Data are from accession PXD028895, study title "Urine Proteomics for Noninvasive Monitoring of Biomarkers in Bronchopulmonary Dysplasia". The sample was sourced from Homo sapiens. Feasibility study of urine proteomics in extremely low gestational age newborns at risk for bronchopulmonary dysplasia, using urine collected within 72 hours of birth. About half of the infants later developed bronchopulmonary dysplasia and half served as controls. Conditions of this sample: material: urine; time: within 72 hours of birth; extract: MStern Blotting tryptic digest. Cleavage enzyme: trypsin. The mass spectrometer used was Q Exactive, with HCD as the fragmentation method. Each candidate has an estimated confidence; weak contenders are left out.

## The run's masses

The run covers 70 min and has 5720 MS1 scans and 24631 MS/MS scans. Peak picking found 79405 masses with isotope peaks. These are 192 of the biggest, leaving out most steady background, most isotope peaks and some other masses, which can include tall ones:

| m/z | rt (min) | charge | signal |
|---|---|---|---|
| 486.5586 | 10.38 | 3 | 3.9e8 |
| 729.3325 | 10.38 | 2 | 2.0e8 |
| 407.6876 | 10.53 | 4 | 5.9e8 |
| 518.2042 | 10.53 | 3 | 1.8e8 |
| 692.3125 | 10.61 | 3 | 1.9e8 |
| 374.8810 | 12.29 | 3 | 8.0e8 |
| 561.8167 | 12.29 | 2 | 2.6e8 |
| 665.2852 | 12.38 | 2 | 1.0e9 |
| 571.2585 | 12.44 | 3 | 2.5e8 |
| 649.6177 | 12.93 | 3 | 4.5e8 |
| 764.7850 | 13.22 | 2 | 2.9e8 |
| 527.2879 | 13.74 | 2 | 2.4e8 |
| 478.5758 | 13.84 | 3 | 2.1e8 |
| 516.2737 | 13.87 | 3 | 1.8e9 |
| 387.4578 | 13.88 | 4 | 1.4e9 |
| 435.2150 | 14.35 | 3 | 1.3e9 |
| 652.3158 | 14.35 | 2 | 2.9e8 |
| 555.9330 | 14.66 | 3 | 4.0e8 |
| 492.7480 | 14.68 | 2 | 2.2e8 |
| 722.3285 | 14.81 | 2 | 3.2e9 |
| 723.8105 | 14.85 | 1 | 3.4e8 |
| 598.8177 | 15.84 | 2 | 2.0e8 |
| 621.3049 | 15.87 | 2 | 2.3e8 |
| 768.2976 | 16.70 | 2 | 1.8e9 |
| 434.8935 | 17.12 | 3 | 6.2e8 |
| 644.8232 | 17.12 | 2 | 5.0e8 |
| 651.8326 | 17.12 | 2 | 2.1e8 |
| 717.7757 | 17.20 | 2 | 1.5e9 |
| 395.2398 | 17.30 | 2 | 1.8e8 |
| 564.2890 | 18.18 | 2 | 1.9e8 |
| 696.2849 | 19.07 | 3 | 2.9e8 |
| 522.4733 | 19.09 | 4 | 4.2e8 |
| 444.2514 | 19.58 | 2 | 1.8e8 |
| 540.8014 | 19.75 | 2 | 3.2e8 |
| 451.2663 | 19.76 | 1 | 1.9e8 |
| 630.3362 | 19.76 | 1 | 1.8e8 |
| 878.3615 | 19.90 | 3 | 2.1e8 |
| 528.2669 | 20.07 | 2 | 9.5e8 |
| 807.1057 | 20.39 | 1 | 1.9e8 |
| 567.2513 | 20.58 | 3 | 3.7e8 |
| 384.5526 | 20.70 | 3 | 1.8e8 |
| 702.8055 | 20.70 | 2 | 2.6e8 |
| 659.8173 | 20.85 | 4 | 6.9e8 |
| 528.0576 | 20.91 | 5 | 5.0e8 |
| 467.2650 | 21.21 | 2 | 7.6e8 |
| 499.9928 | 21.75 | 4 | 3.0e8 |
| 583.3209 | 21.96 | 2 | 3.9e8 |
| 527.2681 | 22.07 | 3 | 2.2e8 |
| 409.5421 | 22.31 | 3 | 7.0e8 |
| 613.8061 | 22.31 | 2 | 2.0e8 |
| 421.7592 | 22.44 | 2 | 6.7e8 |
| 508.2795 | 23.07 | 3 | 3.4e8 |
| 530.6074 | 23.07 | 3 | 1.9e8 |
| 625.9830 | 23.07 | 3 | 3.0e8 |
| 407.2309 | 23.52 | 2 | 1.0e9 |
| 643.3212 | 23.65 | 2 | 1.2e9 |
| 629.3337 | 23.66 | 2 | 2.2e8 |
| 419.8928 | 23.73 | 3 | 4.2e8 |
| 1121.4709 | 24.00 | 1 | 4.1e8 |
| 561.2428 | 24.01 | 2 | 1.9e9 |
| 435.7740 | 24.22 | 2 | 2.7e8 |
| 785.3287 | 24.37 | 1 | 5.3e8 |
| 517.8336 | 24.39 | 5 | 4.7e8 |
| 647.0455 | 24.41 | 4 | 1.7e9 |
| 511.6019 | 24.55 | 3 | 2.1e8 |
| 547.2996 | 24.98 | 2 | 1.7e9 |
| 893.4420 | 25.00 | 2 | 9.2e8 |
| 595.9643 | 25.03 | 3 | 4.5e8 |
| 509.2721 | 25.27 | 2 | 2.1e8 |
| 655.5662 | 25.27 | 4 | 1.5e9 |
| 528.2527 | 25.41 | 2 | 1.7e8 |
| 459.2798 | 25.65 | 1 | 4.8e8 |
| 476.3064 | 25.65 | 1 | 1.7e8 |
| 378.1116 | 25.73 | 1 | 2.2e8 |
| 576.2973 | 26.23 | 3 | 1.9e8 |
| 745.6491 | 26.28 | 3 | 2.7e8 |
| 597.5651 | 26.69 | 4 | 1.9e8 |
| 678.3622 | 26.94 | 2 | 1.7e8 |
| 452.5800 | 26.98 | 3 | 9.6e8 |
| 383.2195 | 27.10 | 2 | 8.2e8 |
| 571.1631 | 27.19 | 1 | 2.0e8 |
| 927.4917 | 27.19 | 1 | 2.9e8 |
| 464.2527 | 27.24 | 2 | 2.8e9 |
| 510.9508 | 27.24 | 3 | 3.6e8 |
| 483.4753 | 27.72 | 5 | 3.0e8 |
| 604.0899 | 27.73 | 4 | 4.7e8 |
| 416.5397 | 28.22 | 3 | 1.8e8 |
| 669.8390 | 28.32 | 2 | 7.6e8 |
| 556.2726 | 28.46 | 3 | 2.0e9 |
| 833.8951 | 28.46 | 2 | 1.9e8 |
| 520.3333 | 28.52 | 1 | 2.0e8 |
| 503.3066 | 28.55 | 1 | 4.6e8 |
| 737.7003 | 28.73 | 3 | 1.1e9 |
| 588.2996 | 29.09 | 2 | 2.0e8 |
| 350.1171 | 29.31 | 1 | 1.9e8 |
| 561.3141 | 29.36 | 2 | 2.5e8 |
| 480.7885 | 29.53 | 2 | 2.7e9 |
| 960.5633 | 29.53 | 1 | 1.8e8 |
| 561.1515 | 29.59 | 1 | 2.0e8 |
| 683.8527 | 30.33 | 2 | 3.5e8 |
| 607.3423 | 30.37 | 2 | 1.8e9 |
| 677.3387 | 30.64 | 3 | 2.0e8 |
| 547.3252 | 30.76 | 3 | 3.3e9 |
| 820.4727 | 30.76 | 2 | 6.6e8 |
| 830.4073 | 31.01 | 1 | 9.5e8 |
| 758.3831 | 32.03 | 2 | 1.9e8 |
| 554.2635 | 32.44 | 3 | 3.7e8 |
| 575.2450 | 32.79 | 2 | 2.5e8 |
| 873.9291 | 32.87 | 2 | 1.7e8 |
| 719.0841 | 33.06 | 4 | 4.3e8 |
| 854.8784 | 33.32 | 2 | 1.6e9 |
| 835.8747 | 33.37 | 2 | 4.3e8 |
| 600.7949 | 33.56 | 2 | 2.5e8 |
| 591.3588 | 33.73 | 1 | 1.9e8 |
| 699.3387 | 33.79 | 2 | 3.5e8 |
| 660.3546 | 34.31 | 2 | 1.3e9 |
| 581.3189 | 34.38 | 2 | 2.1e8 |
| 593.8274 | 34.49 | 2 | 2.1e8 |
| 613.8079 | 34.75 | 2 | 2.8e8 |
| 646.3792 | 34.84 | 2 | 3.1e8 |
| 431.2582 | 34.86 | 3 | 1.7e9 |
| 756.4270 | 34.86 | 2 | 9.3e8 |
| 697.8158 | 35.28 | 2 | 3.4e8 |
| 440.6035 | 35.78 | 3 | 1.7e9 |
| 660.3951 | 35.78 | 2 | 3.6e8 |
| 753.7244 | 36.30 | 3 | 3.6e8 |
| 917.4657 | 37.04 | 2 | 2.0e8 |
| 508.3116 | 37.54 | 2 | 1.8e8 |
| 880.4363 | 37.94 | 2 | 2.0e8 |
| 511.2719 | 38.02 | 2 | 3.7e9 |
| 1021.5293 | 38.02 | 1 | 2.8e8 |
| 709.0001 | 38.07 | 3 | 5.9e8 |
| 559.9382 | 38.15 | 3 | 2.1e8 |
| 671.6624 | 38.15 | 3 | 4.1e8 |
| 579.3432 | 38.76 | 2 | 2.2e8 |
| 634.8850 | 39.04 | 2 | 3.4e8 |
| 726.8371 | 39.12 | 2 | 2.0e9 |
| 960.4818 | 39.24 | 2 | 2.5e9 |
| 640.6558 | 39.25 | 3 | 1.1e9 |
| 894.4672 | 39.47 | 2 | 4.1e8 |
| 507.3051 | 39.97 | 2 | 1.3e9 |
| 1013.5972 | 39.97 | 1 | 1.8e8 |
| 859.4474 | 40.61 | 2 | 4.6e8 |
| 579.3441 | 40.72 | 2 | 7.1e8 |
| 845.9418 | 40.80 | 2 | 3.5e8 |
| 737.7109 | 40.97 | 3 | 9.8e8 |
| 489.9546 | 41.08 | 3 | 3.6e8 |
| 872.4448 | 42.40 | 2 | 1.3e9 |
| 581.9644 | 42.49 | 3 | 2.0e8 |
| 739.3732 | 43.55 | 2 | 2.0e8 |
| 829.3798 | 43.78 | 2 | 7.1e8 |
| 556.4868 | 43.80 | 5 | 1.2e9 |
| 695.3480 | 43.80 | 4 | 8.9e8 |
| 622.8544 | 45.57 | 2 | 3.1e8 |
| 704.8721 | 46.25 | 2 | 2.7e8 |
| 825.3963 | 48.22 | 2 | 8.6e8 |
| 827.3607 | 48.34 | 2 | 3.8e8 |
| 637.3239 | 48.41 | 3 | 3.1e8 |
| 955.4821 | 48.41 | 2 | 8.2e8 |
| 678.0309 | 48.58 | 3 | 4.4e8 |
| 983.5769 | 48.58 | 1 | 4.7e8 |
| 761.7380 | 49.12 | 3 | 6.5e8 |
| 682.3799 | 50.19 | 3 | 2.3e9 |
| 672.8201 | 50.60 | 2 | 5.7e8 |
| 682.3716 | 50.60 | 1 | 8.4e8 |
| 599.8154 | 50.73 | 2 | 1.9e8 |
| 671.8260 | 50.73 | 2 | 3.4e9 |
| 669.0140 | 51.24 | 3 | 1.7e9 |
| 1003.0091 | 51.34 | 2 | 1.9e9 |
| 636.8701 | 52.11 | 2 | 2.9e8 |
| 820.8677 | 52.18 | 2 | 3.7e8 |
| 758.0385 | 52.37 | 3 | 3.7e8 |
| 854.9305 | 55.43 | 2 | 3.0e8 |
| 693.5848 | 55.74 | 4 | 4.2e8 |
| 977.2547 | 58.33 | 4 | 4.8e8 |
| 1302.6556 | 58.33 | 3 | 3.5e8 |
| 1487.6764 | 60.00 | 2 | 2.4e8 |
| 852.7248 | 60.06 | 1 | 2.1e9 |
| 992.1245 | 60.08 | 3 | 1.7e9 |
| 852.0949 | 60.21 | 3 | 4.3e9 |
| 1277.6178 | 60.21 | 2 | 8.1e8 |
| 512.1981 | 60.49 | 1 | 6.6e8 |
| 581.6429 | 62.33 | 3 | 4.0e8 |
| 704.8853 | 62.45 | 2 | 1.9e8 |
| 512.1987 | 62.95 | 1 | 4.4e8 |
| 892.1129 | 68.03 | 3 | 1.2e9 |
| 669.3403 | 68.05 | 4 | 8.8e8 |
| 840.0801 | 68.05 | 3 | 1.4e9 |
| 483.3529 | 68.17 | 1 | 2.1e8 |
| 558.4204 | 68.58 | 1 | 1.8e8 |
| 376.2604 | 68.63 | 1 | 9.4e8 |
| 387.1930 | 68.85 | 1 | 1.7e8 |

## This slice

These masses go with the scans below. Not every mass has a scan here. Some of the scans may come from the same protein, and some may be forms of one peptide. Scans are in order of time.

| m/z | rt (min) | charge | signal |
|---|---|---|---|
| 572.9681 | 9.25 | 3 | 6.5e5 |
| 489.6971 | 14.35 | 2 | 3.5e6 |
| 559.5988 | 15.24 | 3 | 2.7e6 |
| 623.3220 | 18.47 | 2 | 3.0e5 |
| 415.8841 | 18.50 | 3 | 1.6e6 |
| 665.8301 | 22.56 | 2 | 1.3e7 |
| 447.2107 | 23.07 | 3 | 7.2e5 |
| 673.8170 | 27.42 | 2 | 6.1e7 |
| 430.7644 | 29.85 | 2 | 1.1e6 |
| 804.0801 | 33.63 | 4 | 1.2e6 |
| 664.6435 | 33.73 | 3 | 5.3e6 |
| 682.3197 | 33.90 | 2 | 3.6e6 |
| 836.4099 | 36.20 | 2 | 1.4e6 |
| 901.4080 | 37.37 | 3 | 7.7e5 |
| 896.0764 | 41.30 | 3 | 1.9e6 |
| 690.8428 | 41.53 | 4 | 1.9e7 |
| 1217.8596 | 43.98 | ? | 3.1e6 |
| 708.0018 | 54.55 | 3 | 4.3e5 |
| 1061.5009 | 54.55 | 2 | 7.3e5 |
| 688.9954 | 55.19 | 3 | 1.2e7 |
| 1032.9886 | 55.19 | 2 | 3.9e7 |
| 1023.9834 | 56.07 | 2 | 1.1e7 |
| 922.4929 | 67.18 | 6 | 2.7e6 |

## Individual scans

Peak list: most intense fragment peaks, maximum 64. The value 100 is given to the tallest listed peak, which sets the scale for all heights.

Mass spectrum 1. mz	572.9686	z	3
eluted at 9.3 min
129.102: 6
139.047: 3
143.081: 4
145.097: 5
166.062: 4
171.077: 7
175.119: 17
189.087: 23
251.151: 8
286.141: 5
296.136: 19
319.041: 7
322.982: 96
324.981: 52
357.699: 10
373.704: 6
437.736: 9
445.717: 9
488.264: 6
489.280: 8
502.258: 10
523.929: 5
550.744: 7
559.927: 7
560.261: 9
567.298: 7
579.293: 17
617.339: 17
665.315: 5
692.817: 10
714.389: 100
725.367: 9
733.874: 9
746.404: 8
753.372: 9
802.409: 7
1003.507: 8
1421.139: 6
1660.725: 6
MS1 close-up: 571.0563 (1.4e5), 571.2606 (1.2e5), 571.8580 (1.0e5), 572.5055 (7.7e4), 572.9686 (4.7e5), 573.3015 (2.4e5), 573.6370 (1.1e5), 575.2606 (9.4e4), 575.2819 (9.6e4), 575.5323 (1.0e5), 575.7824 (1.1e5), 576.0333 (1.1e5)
Best match: LHRPQNQEPQSQVR, 99%
From: Isoform 9 of Collagen alpha-2(XI) chain (COL11A2, P13942-9)
Annotated peaks: 175.119 (y1); 251.151 (b2); 357.699 (y6^2); 373.704 (b6^2); 437.736 (b7^2); 489.280 (y4); 502.258 (b8^2); 567.298 (p-17^3); 617.339 (y5); 714.389 (y6); 725.367 (y12-17^2); 733.874 (y12^2); 746.404 (b6); 802.409 (y13^2); 1003.507 (b8)

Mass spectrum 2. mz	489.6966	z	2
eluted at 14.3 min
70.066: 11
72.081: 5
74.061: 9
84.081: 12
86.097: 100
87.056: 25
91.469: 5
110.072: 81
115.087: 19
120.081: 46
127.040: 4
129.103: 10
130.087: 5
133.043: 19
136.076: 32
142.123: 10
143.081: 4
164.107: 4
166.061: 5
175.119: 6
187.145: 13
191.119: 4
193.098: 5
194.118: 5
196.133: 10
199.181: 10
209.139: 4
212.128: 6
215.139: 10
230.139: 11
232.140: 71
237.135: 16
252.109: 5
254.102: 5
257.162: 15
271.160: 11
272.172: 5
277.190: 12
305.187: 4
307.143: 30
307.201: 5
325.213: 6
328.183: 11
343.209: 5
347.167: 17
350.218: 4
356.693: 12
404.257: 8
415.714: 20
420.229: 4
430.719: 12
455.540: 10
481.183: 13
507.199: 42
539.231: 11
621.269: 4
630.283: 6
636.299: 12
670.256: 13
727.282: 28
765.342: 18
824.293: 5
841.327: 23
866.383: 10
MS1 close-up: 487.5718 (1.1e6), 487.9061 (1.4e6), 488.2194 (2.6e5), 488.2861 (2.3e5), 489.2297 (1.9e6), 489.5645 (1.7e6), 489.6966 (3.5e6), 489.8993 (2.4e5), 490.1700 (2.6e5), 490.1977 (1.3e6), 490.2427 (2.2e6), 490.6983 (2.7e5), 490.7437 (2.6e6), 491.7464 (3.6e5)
Best match: HNGYC[Carbamidomethyl]DGR, 99%
From: Retinol-binding protein 4 (RBP4, P02753)
Annotated peaks: 87.056 (N immonium); 110.072 (H immonium); 133.043 (C(cam) immonium); 136.076 (Y immonium); 175.119 (y1); 232.140 (y2); 252.109 (b2); 254.102 (y4^2); 347.167 (y3); 481.183 (p-17^2); 507.199 (y4); 670.256 (y5); 727.282 (y6); 824.293 (y7-17); 841.327 (y7)

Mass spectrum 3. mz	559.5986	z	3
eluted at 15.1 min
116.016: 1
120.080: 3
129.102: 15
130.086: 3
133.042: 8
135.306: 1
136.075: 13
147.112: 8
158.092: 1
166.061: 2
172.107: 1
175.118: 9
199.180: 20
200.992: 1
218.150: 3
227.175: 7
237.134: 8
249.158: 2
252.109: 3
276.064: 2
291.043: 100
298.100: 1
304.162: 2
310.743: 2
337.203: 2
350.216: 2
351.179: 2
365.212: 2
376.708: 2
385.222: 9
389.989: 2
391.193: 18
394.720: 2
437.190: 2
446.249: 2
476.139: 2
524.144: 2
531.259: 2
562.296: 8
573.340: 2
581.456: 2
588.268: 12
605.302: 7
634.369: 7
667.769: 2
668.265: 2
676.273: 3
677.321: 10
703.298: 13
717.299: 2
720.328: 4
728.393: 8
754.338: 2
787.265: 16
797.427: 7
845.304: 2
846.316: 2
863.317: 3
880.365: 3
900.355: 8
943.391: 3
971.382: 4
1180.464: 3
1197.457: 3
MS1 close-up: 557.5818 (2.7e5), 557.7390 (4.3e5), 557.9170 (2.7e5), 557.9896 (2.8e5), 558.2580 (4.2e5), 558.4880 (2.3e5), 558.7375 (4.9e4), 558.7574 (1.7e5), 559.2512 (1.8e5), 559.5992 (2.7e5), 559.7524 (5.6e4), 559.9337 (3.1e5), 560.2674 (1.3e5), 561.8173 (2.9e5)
Best match: LIVHNGYC[Carbamidomethyl]DGR[Deamidated]SER, 90%
From: Retinol-binding protein 4 (RBP4, P02753)
Annotated peaks: 133.042 (C(cam) immonium); 136.075 (Y immonium); 158.092 (y1-17); 175.118 (y1); 199.180 (a2); 227.175 (b2); 304.162 (y2); 350.216 (int(IVH)); 351.179 (int(VHN)); 391.193 (y3); 531.259 (y4-17); 588.268 (y5-17); 605.302 (y5); 634.369 (b6); 667.769 (y11-17^2); 668.265 (y11-17^2 isotope); 676.273 (y11^2); 703.298 (y6-17); 717.299 (y12-17^2); 720.328 (y6); 797.427 (b7); 863.317 (y7-17); 880.365 (y7); 1197.457 (y10-17)

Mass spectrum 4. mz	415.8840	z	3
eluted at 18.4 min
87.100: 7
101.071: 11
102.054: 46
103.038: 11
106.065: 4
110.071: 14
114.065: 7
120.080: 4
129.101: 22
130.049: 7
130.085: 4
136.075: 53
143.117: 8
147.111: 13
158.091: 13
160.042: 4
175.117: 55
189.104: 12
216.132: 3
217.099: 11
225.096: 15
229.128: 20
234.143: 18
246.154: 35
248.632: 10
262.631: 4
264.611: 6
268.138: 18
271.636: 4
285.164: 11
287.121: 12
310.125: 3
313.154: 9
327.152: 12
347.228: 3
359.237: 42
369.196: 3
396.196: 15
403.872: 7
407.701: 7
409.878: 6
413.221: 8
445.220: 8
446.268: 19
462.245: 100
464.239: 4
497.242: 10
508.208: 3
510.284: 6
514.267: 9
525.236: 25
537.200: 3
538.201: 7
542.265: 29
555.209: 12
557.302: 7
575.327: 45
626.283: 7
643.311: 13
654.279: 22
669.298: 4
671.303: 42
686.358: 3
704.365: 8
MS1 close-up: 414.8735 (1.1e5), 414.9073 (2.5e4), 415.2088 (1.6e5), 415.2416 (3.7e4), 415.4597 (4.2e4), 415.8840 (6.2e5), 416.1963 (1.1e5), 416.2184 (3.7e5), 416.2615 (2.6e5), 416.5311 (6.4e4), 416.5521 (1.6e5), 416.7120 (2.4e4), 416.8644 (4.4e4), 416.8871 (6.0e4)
Best match: QRQEELCLAR, 99%
From: Retinol-binding protein 4 (RBP4, P02753)
Annotated peaks: 101.071 (a1); 102.054 (E immonium); 158.091 (y1-17); 175.117 (y1); 189.104 (int(LC-28)); 217.099 (int(LC)); 229.128 (y2-17); 246.154 (y2); 262.631 (b4-18^2); 268.138 (b2-17); 271.636 (b4^2); 285.164 (b2); 327.152 (b5-18^2); 359.237 (y3); 396.196 (b3-17); 409.878 (p-18^3); 413.221 (b3); 445.220 (y4-17); 462.245 (y4); 514.267 (a4); 525.236 (b4-17); 542.265 (b4); 575.327 (y5); 643.311 (a5); 654.279 (b5-17); 671.303 (b5); 686.358 (y6-18); 704.365 (y6)

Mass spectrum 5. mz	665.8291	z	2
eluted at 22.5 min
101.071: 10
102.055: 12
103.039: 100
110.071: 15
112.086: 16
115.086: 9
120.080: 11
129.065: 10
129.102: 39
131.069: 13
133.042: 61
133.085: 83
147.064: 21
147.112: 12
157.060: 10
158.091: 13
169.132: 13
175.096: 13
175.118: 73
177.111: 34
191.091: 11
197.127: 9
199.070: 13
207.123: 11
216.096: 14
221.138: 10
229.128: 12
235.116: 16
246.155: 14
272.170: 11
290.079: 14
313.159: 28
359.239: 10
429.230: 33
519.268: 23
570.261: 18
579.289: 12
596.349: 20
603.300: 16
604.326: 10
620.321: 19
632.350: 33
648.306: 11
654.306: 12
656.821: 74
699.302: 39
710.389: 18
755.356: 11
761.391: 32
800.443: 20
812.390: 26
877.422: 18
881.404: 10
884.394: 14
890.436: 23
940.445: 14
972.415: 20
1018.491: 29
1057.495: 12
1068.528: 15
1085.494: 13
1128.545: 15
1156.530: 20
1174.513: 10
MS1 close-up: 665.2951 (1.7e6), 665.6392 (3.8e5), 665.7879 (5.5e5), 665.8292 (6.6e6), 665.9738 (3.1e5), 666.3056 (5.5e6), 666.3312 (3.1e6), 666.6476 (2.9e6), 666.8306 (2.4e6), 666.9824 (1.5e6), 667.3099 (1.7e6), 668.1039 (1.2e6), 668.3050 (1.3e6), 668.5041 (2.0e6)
Against scan 4, the neutral mass is about 85.01 Da heavier. The peaks in common include that scan's y1, y2 and y3.
Best match: [Formyl]-QRQEELC[Carbamidomethyl]LAR, 90%
From: Retinol-binding protein 4 (RBP4, P02753)
Annotated peaks: 101.071 (Q immonium); 102.055 (E immonium); 112.086 (R-17 immonium); 129.065 (a1); 133.042 (C(cam) immonium); 157.060 (b1); 158.091 (y1-17); 175.118 (y1); 229.128 (y2-17); 246.155 (y2); 313.159 (b2); 359.239 (y3); 519.268 (y4); 570.261 (b4); 579.289 (y9-17^2); 632.350 (y5); 656.821 (p-18^2); 699.302 (b5); 761.391 (y6); 812.390 (b6); 890.436 (y7); 972.415 (b7); 1018.491 (y8); 1085.494 (b8); 1128.545 (a9); 1156.530 (b9)

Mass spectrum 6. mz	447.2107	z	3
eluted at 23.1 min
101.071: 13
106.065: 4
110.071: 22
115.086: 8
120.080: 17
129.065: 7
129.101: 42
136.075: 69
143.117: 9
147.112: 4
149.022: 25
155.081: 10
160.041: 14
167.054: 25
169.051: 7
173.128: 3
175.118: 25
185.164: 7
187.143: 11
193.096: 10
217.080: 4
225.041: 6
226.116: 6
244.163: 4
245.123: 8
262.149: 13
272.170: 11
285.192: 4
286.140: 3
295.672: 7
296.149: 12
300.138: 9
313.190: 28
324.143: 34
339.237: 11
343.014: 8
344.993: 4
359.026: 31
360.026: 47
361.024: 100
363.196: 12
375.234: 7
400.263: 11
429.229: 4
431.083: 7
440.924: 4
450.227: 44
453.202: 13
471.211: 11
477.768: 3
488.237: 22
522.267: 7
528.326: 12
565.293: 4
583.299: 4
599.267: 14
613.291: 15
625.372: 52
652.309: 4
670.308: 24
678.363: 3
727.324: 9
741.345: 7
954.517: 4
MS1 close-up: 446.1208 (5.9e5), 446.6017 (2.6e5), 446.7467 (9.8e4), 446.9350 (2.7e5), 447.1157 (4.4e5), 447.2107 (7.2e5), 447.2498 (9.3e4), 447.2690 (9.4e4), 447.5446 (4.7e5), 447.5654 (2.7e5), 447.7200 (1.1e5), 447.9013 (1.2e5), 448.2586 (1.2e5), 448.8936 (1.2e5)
Best match: HWFQAGYSTSR, 99%
From: Protein-lysine 6-oxidase (LOX, P28300)
Annotated peaks: 101.071 (Q immonium); 110.071 (H immonium); 120.080 (F immonium); 136.075 (Y immonium); 175.118 (y1); 245.123 (y2-17); 262.149 (y2); 296.149 (a2); 300.138 (b4^2); 324.143 (b2); 363.196 (y3); 450.227 (y4); 453.202 (b3-18); 471.211 (b3); 599.267 (b4); 613.291 (y5); 652.309 (y6-18); 670.308 (b5); 727.324 (b6); 741.345 (y7)

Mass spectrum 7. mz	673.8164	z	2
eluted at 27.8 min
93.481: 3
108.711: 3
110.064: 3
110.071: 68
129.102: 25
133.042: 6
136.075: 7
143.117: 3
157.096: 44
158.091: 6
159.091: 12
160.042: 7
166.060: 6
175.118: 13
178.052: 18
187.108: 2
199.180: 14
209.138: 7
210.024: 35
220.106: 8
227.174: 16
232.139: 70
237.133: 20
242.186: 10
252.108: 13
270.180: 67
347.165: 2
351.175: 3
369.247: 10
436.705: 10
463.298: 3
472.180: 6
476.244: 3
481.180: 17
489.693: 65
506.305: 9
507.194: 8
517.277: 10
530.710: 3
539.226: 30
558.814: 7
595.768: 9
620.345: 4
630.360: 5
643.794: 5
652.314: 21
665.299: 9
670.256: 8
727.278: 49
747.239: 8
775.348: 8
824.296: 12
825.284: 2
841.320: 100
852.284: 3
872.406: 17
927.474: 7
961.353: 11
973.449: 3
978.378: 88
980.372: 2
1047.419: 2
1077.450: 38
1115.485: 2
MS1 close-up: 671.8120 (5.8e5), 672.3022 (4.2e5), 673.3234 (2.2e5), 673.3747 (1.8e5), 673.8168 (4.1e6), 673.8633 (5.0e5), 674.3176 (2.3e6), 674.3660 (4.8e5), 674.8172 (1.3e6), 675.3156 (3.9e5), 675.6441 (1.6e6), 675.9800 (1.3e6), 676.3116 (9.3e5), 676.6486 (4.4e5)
Relative to scan 2, this peptide measures about 368.24 Da heavier. Shared peaks include scan 2's y1, y2, y3, y4, y5, y6 and y7. Shifted by that mass: that scan's b2 to 620.345 (b5 here).
Best match: [Carbamyl]-LIVHNGYC[Carbamidomethyl]DGR, 90%
From: Retinol-binding protein 4 (RBP4, P02753)
Annotated peaks: 110.071 (H immonium); 129.102 (a1); 133.042 (C(cam) immonium); 136.075 (Y immonium); 157.096 (b1); 158.091 (y1-17); 175.118 (y1); 209.138 (int(VH-28)); 232.139 (y2); 237.133 (int(VH)); 242.186 (a2); 252.108 (int(HN)); 270.180 (b2); 347.165 (y3); 351.175 (int(VHN)); 369.247 (b3); 481.180 (y8-17^2); 489.693 (y8^2); 506.305 (b4); 507.194 (y4); 530.710 (y9-17^2); 539.226 (y9^2); 595.768 (y10^2); 620.345 (b5); 665.299 (p-17^2); 670.256 (y5); 727.278 (y6); 824.296 (y7-17); 841.320 (y7); 961.353 (y8-17); 978.378 (y8); 1077.450 (y9); 1115.485 (b9)

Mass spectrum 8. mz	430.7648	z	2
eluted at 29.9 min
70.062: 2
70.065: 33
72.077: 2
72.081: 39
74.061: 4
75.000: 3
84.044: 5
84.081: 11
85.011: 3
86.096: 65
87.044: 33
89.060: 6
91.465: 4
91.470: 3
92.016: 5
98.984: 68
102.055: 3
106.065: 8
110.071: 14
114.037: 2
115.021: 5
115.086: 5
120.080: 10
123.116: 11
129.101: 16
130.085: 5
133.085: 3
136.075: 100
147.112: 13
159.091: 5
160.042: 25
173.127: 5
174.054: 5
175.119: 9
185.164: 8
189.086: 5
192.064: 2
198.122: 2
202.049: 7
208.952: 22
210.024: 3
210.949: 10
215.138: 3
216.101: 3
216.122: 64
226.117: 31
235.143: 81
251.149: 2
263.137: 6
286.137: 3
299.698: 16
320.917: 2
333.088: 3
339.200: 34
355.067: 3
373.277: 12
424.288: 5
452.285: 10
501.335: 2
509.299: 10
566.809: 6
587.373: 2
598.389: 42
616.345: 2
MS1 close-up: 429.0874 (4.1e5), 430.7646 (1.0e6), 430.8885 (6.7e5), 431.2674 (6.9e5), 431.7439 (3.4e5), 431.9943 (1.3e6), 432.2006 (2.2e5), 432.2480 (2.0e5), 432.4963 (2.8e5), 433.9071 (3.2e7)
Best match: YVPQLLK, 90%
From: Ecto-ADP-ribosyltransferase 3 (ART3, Q13508)
Annotated peaks: 70.065 (P immonium); 72.081 (V immonium); 84.044 (Q-17 immonium); 84.081 (K-17 immonium); 86.096 (L/I immonium); 129.101 (y1-18); 130.085 (y1-17); 136.075 (Y immonium); 147.112 (y1); 198.122 (int(PQ-28)); 226.117 (int(PQ)); 235.143 (a2); 263.137 (b2); 299.698 (y5^2); 339.200 (int(PQL)); 373.277 (y3); 452.285 (int(PQLL)); 501.335 (y4); 598.389 (y5)

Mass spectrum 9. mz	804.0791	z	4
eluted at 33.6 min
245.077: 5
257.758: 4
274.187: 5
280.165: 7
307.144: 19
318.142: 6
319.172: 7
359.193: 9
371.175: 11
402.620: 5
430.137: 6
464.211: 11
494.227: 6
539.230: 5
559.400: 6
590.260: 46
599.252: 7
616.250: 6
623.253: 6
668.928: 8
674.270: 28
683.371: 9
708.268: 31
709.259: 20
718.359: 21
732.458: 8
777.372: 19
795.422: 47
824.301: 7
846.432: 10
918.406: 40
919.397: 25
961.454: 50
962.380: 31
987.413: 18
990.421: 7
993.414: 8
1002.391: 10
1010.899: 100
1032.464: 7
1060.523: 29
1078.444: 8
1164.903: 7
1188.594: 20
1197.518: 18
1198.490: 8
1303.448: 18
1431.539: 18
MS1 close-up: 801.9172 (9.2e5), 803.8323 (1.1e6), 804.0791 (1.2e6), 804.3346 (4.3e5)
Best match: GPYC[Carbamidomethyl]TEPIC[Carbamidomethyl]LPGC[Carbamidomethyl]DEQHGFC[Carbamidomethyl]DKPGEC[Carbamidomethyl]K at M+2, 90%
From: Delta-like protein 1 (DLL1, O00548)
Annotated peaks: 245.077 (int(DE)); 307.144 (y2); 318.142 (b3); 371.175 (int(PIC[Carbamidomethyl])); 430.137 (int(PGC[Carbamidomethyl]D)); 590.260 (y5); 599.252 (y10^2); 674.270 (y17^3); 708.268 (b6); 718.359 (y6); 918.406 (b8); 962.380 (y16^2); 993.414 (y8); 1002.391 (y17-17^2); 1010.899 (y17^2); 1078.444 (b9); 1197.518 (y10)

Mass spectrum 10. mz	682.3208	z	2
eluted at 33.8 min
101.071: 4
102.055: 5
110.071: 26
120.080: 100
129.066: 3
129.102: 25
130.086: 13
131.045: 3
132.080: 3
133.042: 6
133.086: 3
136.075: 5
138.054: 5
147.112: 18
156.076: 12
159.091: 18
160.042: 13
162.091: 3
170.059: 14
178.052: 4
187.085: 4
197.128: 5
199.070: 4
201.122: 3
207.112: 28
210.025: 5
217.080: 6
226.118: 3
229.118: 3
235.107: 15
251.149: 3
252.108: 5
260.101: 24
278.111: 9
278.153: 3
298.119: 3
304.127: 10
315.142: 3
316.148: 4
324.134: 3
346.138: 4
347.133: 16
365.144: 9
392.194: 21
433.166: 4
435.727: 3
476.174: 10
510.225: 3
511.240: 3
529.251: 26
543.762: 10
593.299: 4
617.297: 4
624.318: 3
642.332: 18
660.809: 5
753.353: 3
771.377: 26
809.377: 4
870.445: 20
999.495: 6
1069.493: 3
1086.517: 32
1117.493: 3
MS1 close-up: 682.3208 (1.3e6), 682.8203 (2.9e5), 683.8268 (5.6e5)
Best match: [Carbamyl]-SFSEVELHNMK, 90%
From: Dystroglycan 1 (DAG1, Q14118)
Annotated peaks: 102.055 (E immonium); 110.071 (H immonium); 120.080 (F immonium); 129.102 (y1-18); 130.086 (y1-17); 131.045 (b1); 147.112 (y1); 199.070 (int(SE-18)); 201.122 (int(EV-28)); 207.112 (int(FS-28)); 217.080 (int(SE)); 229.118 (int(EV)); 235.107 (int(FS)); 251.149 (int(LH)); 252.108 (int(HN)); 260.101 (b2-18); 278.111 (b2); 278.153 (y2); 316.148 (int(SEV)); 347.133 (b3-18); 365.144 (b3); 392.194 (y3); 435.727 (y7^2); 476.174 (b4-18); 511.240 (y4-18); 529.251 (y4); 543.762 (y9^2); 617.297 (y10^2); 642.332 (y5); 771.377 (y6); 870.445 (y7); 999.495 (y8); 1069.493 (y9-17); 1086.517 (y9)

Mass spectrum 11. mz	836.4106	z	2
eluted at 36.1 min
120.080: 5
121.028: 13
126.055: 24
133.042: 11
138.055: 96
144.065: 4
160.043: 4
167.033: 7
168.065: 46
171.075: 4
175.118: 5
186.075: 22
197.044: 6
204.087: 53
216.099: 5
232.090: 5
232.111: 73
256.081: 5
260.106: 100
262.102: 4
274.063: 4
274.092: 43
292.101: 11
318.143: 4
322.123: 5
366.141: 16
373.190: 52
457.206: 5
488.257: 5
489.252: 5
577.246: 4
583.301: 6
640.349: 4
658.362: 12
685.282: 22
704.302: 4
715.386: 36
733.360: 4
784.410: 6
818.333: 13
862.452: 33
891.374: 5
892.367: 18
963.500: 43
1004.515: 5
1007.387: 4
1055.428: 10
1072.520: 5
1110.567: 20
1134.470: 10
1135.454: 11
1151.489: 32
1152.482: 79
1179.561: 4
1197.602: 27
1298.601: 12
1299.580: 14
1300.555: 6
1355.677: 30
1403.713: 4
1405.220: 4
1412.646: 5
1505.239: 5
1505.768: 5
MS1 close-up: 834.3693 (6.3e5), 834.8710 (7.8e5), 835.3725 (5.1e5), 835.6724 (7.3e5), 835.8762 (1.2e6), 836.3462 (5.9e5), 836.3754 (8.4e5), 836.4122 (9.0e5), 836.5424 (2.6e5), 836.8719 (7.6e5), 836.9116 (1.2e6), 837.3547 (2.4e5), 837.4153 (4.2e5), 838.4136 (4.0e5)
Best match: TSQGTSFTFGGLNQAR, 99%
From: Ecto-ADP-ribosyltransferase 3 (ART3, Q13508)
Annotated peaks: 120.080 (F immonium); 171.075 (b2-18); 175.118 (y1); 457.206 (b5-18); 488.257 (y4); 658.362 (y6); 715.386 (y7); 733.360 (y14-18^2); 862.452 (y8); 963.500 (y9); 1110.567 (y10); 1197.602 (y11); 1298.601 (b13); 1355.677 (y13)

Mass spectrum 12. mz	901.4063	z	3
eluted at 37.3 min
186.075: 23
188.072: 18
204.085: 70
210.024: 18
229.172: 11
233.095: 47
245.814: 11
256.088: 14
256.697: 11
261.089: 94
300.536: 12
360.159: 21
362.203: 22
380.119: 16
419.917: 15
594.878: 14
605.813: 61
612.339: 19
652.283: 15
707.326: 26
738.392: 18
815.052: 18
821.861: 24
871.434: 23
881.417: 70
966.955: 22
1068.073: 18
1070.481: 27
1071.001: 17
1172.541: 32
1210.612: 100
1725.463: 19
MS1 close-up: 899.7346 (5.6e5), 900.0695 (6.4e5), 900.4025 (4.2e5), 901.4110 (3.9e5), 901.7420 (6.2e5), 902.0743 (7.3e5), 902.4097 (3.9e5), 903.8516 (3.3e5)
Best match: MEVGPTM[Oxidation]VGDEQSDPELMQHLGASK, 90%
From: GTP cyclohydrolase 1 feedback regulatory protein (GCHFR, P30047)
Annotated peaks: 233.095 (a2); 261.089 (b2); 360.159 (b3); 362.203 (y4); 605.813 (y11^2); 612.339 (y6); 871.434 (y8); 1210.612 (y11)

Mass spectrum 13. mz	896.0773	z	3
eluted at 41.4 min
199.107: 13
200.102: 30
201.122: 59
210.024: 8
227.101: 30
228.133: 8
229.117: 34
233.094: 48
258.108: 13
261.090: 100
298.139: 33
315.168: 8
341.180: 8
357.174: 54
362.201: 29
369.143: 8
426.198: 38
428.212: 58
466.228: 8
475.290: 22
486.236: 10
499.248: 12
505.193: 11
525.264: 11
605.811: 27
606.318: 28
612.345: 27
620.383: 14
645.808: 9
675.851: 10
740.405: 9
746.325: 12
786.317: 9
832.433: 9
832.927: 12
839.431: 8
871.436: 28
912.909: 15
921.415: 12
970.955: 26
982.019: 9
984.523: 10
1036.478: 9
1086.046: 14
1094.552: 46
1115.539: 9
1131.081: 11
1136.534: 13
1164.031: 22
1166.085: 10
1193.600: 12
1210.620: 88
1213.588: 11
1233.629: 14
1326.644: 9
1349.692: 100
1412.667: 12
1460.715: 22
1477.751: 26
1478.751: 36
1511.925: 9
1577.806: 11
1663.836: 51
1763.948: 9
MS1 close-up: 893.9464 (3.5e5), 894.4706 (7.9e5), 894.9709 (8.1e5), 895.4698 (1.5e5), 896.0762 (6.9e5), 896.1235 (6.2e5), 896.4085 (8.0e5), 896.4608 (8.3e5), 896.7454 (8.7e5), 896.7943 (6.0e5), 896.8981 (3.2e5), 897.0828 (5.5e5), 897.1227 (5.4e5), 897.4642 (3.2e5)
Compared with scan 12, this peptide measures about 15.99 Da lighter. Shared peaks include scan 12's b2, y4, y6, y8, y11 and y11^2.
Best match: MEVGPTMVGDEQSDPELMQHLGASK, 99%
From: GTP cyclohydrolase 1 feedback regulatory protein (GCHFR, P30047)
Annotated peaks: 233.094 (a2); 261.090 (b2); 362.201 (y4); 475.290 (y5); 486.236 (int(PTMVG)); 605.811 (y11^2); 606.318 (y11^2 isotope); 612.345 (y6); 740.405 (y7); 746.325 (b7); 871.436 (y8); 912.909 (y17-17^2); 921.415 (y17^2); 970.955 (y18^2); 984.523 (y9); 1036.478 (y19^2); 1164.031 (y22^2); 1193.600 (y11-17); 1210.620 (y11); 1213.588 (y23^2); 1412.667 (y13)

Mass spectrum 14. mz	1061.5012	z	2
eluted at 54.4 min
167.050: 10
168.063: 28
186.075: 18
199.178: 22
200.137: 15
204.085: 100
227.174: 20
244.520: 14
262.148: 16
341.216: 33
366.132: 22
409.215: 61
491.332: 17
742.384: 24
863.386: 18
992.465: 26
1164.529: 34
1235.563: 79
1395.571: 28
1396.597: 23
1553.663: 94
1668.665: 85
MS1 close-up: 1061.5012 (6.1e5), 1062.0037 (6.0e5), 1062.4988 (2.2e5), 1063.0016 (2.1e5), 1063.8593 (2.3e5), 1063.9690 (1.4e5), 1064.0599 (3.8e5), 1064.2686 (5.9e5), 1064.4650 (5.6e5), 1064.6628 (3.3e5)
Best match: LLNLDGTC[Carbamidomethyl]AD[Carbamidomethyl]SYSFVFSR, 90%
From: Retinol-binding protein 4 (RBP4, P02753)
Annotated peaks: 199.178 (a2); 227.174 (b2); 262.148 (y2); 341.216 (b3); 409.215 (y3); 742.384 (y6); 992.465 (y8); 1164.529 (y9); 1235.563 (y10); 1395.571 (y11); 1553.663 (y13); 1668.665 (y14)

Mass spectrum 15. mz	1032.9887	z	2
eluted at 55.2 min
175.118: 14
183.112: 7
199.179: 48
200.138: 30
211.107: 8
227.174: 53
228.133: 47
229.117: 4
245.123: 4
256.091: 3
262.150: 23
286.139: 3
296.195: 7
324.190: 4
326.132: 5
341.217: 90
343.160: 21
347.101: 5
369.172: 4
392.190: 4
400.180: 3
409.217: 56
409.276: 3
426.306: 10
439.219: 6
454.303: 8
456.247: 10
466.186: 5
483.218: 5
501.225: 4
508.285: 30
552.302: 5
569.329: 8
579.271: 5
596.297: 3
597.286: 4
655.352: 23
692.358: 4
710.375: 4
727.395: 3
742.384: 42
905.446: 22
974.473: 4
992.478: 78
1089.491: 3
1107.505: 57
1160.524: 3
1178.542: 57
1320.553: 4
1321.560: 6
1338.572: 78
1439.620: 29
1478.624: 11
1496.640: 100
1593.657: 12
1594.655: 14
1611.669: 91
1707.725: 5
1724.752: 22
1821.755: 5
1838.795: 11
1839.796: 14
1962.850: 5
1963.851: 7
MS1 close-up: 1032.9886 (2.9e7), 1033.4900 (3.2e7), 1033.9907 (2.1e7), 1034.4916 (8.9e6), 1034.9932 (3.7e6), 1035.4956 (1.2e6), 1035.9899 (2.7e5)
Relative to scan 14, this peptide measures about 57.02 Da lighter. Recurring here: scan 14's b2, b3, y2, y3, y6 and y8. Moved by the same mass: that scan's y9 to 1107.505, y10 to 1178.542, y11 to 1338.572, y13 to 1496.640, y14 to 1611.669.
Best match: LLNLDGTC[Carbamidomethyl]ADSYSFVFSR, 99%
From: Retinol-binding protein 4 (RBP4, P02753)
Annotated peaks: 175.118 (y1); 199.179 (a2); 200.138 (int(LN-28)); 227.174 (b2); 228.133 (int(LN)); 229.117 (int(LD)); 245.123 (y2-17); 262.150 (y2); 286.139 (int(LDG)); 324.190 (b3-17); 341.217 (b3); 343.160 (int(NLD)); 347.101 (int(C[Carbamidomethyl]AD)); 392.190 (y3-17); 400.180 (int(NLDG)); 409.217 (y3); 426.306 (a4); 454.303 (b4); 456.247 (int(LNLD)); 508.285 (y4); 552.302 (b5-17); 569.329 (b5); 655.352 (y5); 710.375 (b7-17); 727.395 (b7); 742.384 (y6); 905.446 (y7); 974.473 (y8-18); 992.478 (y8); 1089.491 (y9-18); 1107.505 (y9); 1160.524 (b11); 1178.542 (y10); 1320.553 (y11-18); 1321.560 (y11-18 isotope); 1338.572 (y11); 1439.620 (y12); 1478.624 (y13-18); 1496.640 (y13); 1593.657 (y14-18); 1594.655 (y14-18 isotope); 1611.669 (y14); 1707.725 (y15-17); 1724.752 (y15); 1821.755 (y16-17); 1838.795 (y16); 1839.796 (y16 isotope)

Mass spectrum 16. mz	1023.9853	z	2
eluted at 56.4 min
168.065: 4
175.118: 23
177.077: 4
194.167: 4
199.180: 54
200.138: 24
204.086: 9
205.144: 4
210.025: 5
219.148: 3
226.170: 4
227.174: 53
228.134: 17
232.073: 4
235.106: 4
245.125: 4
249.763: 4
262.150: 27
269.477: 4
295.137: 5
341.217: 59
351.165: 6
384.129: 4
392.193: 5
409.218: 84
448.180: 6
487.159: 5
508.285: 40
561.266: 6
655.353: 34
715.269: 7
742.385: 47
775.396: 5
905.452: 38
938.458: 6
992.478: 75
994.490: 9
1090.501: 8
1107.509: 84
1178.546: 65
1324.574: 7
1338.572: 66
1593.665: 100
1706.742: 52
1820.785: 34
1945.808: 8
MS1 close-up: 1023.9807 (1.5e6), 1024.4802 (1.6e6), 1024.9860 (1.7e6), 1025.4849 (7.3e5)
Relative to scan 15, this peptide measures about 18.01 Da lighter. Shared peaks include scan 15's y4, y5, y6, y7, y8, y9, y10 and y11. Moved by the same mass: scan 15's y14 to 1593.665, y15 to 1706.742, y16 to 1820.785.
Best match: LLNLD[Dehydrated]GTC[Carbamidomethyl]ADSYSFVFSR, 65%; else LLNLDGT[Dehydrated]C[Carbamidomethyl]ADSYSFVFSR, 20%
From: Retinol-binding protein 4 (RBP4, P02753)
Annotated peaks, taking the likeliest candidate: 175.118 (y1); 199.180 (a2); 200.138 (int(LN-28)); 227.174 (b2); 228.134 (int(LN)); 232.073 (int(C[Carbamidomethyl]A)); 235.106 (int(SF)); 245.125 (y2-17); 262.150 (y2); 341.217 (b3); 392.193 (y3-17); 409.218 (y3); 508.285 (y4); 655.353 (y5); 742.385 (y6); 905.452 (y7); 992.478 (y8); 1107.509 (y9); 1178.546 (y10); 1338.572 (y11); 1593.665 (y14); 1706.742 (y15); 1820.785 (y16)

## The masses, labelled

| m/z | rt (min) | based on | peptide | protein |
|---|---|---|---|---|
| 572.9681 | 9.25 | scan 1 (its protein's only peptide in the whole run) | LHRPQNQEPQSQVR | COL11A2 (rests on one peptide) |
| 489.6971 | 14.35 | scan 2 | HNGYC[Carbamidomethyl]DGR | RBP4 |
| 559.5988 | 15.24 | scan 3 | LIVHNGYC[Carbamidomethyl]DGR[Deamidated]SER | RBP4 |
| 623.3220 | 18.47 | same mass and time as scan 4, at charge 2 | QRQEELCLAR | RBP4 |
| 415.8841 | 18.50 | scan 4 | QRQEELCLAR | RBP4 |
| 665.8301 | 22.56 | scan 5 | [Formyl]-QRQEELC[Carbamidomethyl]LAR | RBP4 |
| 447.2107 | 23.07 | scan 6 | HWFQAGYSTSR | LOX |
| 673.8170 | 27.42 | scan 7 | [Carbamyl]-LIVHNGYC[Carbamidomethyl]DGR | RBP4 |
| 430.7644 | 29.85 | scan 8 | YVPQLLK | ART3 |
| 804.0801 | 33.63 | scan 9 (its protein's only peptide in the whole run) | GPYC[Carbamidomethyl]TEPIC[Carbamidomethyl]LPGC[Carbamidomethyl]DEQHGFC[Carbamidomethyl]DKPGEC[Carbamidomethyl]K at M+2 | DLL1 (rests on one peptide) |
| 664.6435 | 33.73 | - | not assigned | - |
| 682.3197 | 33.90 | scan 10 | [Carbamyl]-SFSEVELHNMK | DAG1 |
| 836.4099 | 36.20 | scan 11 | TSQGTSFTFGGLNQAR | ART3 |
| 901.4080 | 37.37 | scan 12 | MEVGPTM[Oxidation]VGDEQSDPELMQHLGASK | GCHFR |
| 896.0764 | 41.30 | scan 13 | MEVGPTMVGDEQSDPELMQHLGASK | GCHFR |
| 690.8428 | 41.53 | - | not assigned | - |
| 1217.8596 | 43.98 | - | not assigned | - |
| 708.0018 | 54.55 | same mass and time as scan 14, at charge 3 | LLNLDGTC[Carbamidomethyl]AD[Carbamidomethyl]SYSFVFSR | RBP4 |
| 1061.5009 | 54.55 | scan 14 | LLNLDGTC[Carbamidomethyl]AD[Carbamidomethyl]SYSFVFSR | RBP4 |
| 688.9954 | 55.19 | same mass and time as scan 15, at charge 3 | LLNLDGTC[Carbamidomethyl]ADSYSFVFSR | RBP4 |
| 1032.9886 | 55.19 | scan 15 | LLNLDGTC[Carbamidomethyl]ADSYSFVFSR | RBP4 |
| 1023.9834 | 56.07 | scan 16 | LLNLD[Dehydrated]GTC[Carbamidomethyl]ADSYSFVFSR (site uncertain) | RBP4 |
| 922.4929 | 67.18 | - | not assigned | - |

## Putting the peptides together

- Scans 2, 3, 4, 5, 7, 14, 15 and 16: 5 peptides of Retinol-binding protein 4 (RBP4, P02753). These scans cover residues 140-157, 172-181 and 185-198 of its 201 residues.
- Scans 8 and 11: 2 peptides of Ecto-ADP-ribosyltransferase 3 (ART3, Q13508). These scans cover residues 51-57 and 164-179 of its 389 residues.